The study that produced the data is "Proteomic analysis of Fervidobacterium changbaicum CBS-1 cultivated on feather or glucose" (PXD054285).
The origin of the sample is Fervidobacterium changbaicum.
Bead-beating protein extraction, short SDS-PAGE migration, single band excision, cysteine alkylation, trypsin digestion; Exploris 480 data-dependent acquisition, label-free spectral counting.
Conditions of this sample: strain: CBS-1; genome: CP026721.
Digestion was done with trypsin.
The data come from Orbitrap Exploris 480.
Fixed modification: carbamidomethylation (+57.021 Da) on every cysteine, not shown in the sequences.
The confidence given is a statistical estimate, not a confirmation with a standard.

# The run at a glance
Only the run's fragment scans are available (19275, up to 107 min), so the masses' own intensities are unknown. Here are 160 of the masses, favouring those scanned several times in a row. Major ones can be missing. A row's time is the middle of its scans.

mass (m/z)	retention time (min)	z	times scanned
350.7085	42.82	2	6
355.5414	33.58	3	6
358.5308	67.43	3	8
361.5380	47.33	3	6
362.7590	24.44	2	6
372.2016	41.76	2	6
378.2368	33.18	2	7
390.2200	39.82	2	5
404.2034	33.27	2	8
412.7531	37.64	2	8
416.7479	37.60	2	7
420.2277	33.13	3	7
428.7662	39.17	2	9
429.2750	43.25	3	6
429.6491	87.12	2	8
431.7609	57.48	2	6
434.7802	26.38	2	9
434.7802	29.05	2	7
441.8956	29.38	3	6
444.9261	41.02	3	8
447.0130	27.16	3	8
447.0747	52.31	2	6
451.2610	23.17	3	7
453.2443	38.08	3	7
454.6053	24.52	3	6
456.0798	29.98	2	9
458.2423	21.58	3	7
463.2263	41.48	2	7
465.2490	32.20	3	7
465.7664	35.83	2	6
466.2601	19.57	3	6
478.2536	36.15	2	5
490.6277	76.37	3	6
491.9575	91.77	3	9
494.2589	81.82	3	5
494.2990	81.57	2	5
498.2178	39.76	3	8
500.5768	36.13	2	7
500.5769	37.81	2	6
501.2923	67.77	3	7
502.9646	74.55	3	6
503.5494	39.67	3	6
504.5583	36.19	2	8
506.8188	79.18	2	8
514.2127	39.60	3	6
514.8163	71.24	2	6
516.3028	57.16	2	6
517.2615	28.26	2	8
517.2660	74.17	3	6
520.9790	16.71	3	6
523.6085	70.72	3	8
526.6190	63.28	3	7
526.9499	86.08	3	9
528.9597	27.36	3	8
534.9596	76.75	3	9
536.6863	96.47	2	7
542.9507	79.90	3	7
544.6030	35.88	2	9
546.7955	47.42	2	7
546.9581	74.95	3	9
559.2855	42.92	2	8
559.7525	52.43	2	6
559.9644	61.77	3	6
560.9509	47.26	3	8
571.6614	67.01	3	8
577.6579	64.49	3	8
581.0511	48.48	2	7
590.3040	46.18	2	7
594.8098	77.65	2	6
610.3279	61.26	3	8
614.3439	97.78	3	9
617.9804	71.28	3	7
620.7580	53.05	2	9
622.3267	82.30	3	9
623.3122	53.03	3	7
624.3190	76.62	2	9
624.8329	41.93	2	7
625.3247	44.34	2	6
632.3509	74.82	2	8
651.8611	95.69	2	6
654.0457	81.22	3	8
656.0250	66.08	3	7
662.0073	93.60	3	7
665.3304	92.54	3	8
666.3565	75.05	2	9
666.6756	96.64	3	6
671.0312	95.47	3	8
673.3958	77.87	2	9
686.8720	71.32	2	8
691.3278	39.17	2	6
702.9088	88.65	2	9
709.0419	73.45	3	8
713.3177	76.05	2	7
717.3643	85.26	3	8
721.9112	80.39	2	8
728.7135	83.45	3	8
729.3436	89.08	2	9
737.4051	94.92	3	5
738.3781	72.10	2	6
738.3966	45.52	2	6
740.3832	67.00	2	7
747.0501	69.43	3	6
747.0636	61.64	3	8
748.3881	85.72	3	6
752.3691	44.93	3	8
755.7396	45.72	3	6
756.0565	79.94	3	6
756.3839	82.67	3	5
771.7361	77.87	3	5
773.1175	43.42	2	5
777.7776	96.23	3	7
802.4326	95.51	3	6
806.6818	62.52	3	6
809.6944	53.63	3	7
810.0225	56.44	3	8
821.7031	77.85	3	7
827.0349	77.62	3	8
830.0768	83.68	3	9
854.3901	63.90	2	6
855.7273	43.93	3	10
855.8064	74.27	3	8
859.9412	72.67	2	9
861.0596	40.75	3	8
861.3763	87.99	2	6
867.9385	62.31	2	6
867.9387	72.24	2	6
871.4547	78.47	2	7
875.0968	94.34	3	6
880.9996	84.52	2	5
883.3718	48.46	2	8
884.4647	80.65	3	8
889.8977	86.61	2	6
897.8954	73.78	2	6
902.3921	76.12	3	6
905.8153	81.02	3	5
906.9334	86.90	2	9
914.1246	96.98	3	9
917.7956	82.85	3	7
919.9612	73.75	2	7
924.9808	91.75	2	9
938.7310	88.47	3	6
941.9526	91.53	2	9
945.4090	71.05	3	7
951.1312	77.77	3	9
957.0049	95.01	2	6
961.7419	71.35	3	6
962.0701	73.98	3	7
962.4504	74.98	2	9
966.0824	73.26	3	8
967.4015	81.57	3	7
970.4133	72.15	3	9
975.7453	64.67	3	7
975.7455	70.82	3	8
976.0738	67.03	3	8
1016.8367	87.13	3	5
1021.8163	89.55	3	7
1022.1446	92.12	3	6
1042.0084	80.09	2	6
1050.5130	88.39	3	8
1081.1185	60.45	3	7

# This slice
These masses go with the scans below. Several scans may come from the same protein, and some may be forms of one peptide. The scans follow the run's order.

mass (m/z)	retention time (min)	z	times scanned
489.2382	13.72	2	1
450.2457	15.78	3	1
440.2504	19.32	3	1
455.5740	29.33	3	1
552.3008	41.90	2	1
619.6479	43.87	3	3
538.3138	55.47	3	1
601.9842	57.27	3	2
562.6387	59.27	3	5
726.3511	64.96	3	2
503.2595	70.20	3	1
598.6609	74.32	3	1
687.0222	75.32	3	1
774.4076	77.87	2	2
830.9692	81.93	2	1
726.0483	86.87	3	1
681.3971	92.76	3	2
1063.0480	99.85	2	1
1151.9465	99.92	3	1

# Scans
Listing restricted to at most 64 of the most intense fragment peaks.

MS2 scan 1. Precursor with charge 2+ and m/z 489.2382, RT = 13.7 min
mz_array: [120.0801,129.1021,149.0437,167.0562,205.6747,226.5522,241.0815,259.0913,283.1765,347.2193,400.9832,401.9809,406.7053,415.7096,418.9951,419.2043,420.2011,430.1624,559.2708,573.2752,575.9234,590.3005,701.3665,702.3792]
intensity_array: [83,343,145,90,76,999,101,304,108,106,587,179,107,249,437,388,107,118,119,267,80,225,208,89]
Top hit: FRDPGKEE
Certainty: confident
Alternatives: none found
Marked peaks: 559.2708 y5, 419.2043 b3, 573.2752 b5, 701.3665 b6, 415.7096 b7++, 259.0913 y2-H2O, 406.7053 b7-H2O++, 283.1765 int(PGK), 120.0801 imm F

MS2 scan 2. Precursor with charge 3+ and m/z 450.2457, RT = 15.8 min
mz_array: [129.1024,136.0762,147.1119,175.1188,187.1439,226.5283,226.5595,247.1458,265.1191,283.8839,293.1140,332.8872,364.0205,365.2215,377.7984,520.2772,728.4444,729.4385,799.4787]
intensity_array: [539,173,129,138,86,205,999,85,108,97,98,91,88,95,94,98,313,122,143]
Top hit: KYEEAPSQLKR
Certainty: probable
Alternatives: none found
Marked peaks: 175.1188 y1, 728.4444 y6, 799.4787 y7, 520.2772 y9-H2O++, 136.0762 imm Y

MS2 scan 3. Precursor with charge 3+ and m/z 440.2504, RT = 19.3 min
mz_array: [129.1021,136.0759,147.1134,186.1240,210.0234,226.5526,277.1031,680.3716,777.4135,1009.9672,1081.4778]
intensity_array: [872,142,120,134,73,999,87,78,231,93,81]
Top hit: GKIDKPYQELK
Certainty: probable
Alternatives: none found
Marked peaks: 147.1134 y1, 680.3716 y5, 777.4135 y6, 186.1240 b2, 129.1021 y1-H2O, 136.0759 imm Y

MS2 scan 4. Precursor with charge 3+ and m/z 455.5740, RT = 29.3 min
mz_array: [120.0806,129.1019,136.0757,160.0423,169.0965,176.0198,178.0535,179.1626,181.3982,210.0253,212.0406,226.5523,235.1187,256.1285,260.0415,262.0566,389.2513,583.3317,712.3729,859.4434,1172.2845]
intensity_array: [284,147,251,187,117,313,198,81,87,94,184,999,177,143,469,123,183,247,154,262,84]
Top hit: HPASIFEGHITR
Certainty: probable
Alternatives: none found
Marked peaks: 389.2513 y3, 583.3317 y5, 712.3729 y6, 859.4434 y7, 235.1187 b2, 256.1285 int(PAS), 120.0806 imm F

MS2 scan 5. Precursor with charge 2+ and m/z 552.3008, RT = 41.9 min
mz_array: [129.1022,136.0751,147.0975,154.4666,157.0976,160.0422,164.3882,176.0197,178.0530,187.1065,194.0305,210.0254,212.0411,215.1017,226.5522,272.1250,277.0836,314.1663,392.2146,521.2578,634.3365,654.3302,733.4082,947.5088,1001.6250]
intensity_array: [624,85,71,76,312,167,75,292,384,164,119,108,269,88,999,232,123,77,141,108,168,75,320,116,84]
Top hit: GVDVVIESTGK
Certainty: confident
Alternatives: none found
Marked peaks: 392.2146 y4, 521.2578 y5, 634.3365 y6, 733.4082 y7, 947.5088 y9, 157.0976 b2, 272.1250 b3, 187.1065 y2-NH3, 129.1022 a2, 215.1017 int(VD)

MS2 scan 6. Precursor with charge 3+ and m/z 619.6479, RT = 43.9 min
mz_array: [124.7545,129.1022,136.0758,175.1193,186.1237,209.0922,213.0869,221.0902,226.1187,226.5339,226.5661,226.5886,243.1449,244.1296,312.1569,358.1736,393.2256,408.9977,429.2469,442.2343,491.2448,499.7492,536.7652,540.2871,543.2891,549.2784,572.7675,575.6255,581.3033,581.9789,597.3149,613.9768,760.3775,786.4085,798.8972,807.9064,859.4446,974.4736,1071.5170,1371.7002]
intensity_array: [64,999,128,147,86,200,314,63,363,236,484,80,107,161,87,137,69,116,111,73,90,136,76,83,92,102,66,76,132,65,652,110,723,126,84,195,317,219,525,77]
Top hit: DKNKDGKPDVYGFAFR
Certainty: confident
Alternatives: none found
Marked peaks: 175.1193 y1, 393.2256 y3, 540.2871 y4, 597.3149 y5, 760.3775 y6, 859.4446 y7, 974.4736 y8, 1071.5170 y9, 581.3033 y15+++, 244.1296 b2, 358.1736 b3, 786.4085 b7, 442.2343 b8++, 499.7492 b9++, 549.2784 b10++, 798.8972 y14-NH3++, 226.1187 b2-H2O, 613.9768 precursor-NH3+++, 186.1237 int(GK), 213.0869 int(PD), 221.0902 int(YG), 243.1449 int(KN), 312.1569 int(PDV), 429.2469 int(KDGK), 136.0758 imm Y

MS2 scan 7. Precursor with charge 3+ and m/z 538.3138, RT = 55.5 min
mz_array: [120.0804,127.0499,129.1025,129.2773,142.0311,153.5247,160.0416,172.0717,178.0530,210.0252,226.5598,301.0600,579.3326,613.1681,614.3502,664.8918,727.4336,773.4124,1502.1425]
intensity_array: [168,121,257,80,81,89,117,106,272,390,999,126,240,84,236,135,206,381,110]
Top hit: KVGESIIIGDNIQVK
Certainty: unlikely
Alternatives: KVGESILIGDNIQVK - unlikely
The sequence fits with Ile and with Leu.
Marked peaks (first sequence): 773.4124 y7, 614.3502 b6, 727.4336 b7, 129.1025 y1-H2O

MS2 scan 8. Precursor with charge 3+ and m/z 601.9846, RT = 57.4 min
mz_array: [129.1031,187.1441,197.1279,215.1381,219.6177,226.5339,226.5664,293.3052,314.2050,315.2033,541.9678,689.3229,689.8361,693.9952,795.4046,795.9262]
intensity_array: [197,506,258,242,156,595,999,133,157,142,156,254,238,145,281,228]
Top hit: ITLVANENYWREPAK
Certainty: possible
Alternatives: none found
Marked peaks: 315.2033 y3, 689.3229 y11++, 795.4046 y13++, 215.1381 b2, 129.1031 y1-H2O, 197.1279 b2-H2O, 187.1441 a2, 314.2050 int(TLV)

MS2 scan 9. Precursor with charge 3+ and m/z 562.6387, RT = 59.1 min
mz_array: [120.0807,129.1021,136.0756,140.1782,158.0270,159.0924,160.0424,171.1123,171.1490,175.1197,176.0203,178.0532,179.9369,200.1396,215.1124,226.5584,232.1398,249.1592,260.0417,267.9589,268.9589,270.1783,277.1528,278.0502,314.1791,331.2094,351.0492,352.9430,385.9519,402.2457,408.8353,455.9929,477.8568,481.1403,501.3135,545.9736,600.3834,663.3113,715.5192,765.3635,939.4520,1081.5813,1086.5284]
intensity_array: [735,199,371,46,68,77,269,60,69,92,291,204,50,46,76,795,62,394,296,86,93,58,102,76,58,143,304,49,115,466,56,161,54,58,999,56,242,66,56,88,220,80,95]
Top hit: YIAKEYGNFVVAVGR
Certainty: confident
Alternatives: none found
Marked peaks: 175.1197 y1, 232.1398 y2, 331.2094 y3, 402.2457 y4, 501.3135 y5, 600.3834 y6, 1081.5813 y10, 277.1528 b2, 939.4520 b8, 1086.5284 b9, 215.1124 y2-NH3, 314.1791 y3-NH3, 249.1592 a2, 171.1123 int(VA), 200.1396 int(AK), 120.0807 imm F, 136.0756 imm Y

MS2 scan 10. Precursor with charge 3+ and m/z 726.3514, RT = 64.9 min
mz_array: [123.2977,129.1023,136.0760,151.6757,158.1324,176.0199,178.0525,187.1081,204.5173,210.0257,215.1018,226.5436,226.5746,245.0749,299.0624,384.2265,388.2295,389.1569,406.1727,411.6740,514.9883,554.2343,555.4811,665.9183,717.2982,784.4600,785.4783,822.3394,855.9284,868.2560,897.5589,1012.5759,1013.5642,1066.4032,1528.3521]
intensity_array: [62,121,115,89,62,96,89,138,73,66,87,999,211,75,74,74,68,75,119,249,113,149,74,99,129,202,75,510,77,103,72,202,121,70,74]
Top hit: NHM[Oxidation]YM[Oxidation]IDEVVKLYNTFK
Certainty: possible
Alternatives: none found
Marked peaks: 1012.5759 y8, 822.3394 b6, 411.6740 b6++, 1066.4032 b8, 129.1023 y1-H2O, 136.0760 imm Y

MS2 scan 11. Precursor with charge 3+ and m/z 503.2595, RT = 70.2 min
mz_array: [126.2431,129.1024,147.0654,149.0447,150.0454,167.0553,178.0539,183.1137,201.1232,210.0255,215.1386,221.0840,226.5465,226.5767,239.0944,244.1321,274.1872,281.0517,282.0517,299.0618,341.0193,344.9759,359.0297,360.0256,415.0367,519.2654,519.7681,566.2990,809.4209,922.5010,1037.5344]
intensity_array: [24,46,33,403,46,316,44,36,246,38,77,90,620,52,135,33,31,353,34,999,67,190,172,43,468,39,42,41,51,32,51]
Top hit: DLEIDIDKYEVR
Certainty: probable
Alternatives: none found
Marked peaks: 274.1872 y2, 566.2990 y4, 809.4209 y6, 922.5010 y7, 1037.5344 y8, 519.2654 y8++, 201.1232 a2, 519.7681 y8++ 13C

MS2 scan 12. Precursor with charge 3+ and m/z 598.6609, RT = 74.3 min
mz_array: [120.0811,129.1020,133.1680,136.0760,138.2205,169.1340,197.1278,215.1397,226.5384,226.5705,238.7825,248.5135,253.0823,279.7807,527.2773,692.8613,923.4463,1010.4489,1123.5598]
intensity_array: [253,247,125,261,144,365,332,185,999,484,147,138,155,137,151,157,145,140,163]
Top hit: LTPVIFLSAKGEEFDK
Certainty: possible
Alternatives: none found
Marked peaks: 923.4463 y8, 1123.5598 y10, 215.1397 b2, 129.1020 y1-H2O, 197.1278 b2-H2O, 120.0811 imm F

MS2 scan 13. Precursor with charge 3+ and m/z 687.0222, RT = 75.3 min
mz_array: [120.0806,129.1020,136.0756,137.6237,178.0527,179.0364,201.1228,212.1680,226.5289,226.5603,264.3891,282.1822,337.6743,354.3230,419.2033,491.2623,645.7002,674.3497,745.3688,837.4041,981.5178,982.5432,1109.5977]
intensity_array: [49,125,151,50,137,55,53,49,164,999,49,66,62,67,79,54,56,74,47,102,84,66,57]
Top hit: THHALNYIGAPLAWYGFK
Certainty: possible
Alternatives: none found
Marked peaks: 981.5178 y8, 491.2623 y8++, 1109.5977 y10, 674.3497 b6, 337.6743 b6++, 837.4041 b7, 419.2033 b7++, 129.1020 y1-H2O, 282.1822 int(APL), 120.0806 imm F, 136.0756 imm Y

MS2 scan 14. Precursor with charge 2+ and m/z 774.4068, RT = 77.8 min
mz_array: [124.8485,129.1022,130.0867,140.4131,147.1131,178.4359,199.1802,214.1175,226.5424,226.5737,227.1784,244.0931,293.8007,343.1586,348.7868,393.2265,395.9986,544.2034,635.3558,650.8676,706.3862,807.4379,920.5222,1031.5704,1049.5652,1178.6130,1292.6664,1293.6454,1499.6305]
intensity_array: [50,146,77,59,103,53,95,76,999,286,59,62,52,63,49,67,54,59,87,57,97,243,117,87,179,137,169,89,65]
Top hit: GVVNEELTAEIAFR
Certainty: confident
Alternatives: none found
Marked peaks: 393.2265 y3, 635.3558 y5, 706.3862 y6, 807.4379 y7, 920.5222 y8, 1049.5652 y9, 1178.6130 y10, 1292.6664 y11, 1031.5704 y9-H2O, 129.1022 a2

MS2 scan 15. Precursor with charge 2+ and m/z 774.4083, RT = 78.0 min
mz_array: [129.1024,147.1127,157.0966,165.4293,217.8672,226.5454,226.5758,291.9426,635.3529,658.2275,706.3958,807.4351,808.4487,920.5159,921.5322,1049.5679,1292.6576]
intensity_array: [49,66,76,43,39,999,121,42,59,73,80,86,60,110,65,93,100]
The same precursor as scan 14 and at about the same time. Recurring here: that scan's y5, y6, y7, y8, y9 and y11.
Top hit: GVVNEELTAEIAFR
Certainty: confident
Alternatives: none found
Marked peaks: 635.3529 y5, 706.3958 y6, 807.4351 y7, 920.5159 y8, 1049.5679 y9, 1292.6576 y11, 157.0966 b2, 129.1024 a2

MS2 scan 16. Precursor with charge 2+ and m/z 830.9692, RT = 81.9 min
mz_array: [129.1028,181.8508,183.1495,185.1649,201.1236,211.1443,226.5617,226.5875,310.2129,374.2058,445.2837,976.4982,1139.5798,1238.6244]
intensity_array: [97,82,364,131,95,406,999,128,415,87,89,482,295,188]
Top hit: IVPIVYPIGQEASFK
Certainty: probable
Alternatives: IPVIVYPIGQEASFK - unlikely
The peaks leave doubt about the order of one residue pair.
Marked peaks (first sequence): 976.4982 y9, 1139.5798 y10, 1238.6244 y11, 310.2129 b3, 129.1028 y1-H2O, 185.1649 a2, 374.2058 int(YPI)

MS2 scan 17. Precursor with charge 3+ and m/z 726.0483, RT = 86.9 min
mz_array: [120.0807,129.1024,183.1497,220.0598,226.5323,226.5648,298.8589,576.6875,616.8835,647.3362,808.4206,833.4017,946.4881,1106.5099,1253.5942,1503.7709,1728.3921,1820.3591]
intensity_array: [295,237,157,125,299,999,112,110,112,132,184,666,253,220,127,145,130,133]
Top hit: ALKEGLTPIFCIGETLEER
Certainty: probable
Alternatives: none found
Marked peaks: 647.3362 y5, 833.4017 y7, 946.4881 y8, 1106.5099 y9, 1253.5942 y10, 120.0807 imm F

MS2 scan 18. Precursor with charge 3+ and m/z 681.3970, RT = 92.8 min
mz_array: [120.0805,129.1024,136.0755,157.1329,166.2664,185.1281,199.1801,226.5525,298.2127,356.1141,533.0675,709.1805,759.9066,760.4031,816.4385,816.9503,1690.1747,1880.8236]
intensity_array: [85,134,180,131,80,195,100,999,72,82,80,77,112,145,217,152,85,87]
Top hit: IALILGSGLGFLADKVNNAR
Certainty: possible
Alternatives: none found
Marked peaks: 816.4385 y7, 759.9066 y15++, 185.1281 b2, 298.2127 b3, 157.1329 a2, 120.0805 imm F, 760.4031 y15++ 13C

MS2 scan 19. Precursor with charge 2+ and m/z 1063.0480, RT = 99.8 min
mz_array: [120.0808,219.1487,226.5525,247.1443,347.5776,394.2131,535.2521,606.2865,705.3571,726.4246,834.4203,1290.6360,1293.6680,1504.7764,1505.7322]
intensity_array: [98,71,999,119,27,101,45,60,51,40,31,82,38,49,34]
Top hit: FVFVQTIDEVLEVALCDK
Certainty: probable
Alternatives: none found
Marked peaks: 535.2521 y4, 606.2865 y5, 705.3571 y6, 1290.6360 y11, 1504.7764 y13, 247.1443 b2, 394.2131 b3, 219.1487 a2, 120.0808 imm F

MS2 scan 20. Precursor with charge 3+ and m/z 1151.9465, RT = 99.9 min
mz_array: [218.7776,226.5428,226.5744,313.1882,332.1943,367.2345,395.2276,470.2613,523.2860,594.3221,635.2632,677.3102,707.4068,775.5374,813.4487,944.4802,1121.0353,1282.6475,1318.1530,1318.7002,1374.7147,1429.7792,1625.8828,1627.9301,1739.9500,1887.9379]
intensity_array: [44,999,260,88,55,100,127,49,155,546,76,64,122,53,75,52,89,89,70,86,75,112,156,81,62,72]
Top hit: [Gln->pyro-Glu]-QVAIQALIAGDIDYIFNPVGLTAGEAEQLKGQK
Certainty: probable
Alternatives: none found
Marked peaks: 332.1943 y3, 1429.7792 y14, 1625.8828 y16, 813.4487 y16++, 1739.9500 y17, 395.2276 b4, 523.2860 b5, 594.3221 b6, 707.4068 b7, 367.2345 a4, 313.1882 int(AIQ)

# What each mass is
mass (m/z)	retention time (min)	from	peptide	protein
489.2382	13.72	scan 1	FRDPGKEE	DNA-binding response regulator (A0ABX5QTY5)
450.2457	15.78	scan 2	KYEEAPSQLKR	-
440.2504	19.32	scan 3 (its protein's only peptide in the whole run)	GKIDKPYQELK	Glycosyl hydrolase (A0ABX5QQK1) (rests on one peptide)
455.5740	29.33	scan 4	HPASIFEGHITR	Transketolase (A0AAE5XBJ7)
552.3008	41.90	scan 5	GVDVVIESTGK	-
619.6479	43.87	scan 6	DKNKDGKPDVYGFAFR	-
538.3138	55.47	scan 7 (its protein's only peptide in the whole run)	KVGESIIIGDNIQVK (only a guess)	csrA, if the peptide is right (rests on one peptide)
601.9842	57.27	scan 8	ITLVANENYWREPAK (uncertain)	-
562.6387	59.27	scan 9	YIAKEYGNFVVAVGR	Transketolase (A0AAE5XBJ7)
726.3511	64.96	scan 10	NHM[Oxidation]YM[Oxidation]IDEVVKLYNTFK (uncertain)	-
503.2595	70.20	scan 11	DLEIDIDKYEVR	DNA-binding response regulator (A0ABX5QTY5)
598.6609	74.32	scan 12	LTPVIFLSAKGEEFDK (uncertain)	DNA-binding response regulator (A0ABX5QTY5), if the peptide is right
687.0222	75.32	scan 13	THHALNYIGAPLAWYGFK (uncertain)	Transketolase (A0AAE5XBJ7), if the peptide is right
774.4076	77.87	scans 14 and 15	GVVNEELTAEIAFR	-
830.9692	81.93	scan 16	IVPIVYPIGQEASFK	-
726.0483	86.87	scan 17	ALKEGLTPIFCIGETLEER	-
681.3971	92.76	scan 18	IALILGSGLGFLADKVNNAR (uncertain)	-
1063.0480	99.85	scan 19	FVFVQTIDEVLEVALCDK	-
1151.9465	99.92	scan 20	[Gln->pyro-Glu]-QVAIQALIAGDIDYIFNPVGLTAGEAEQLKGQK	-

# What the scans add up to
- Scans 1 and 11: 2 peptides of DNA-binding response regulator (CBS1_08385, A0ABX5QTY5). These scans cover residues 142-153 and 232-239 of its 240 residues. Scan 12 may belong here too.
- Scans 4 and 9: 2 peptides of Transketolase (CBS1_07350, A0AAE5XBJ7). These scans cover residues 95-106 and 456-470 of its 621 residues. Scan 13 may belong here too.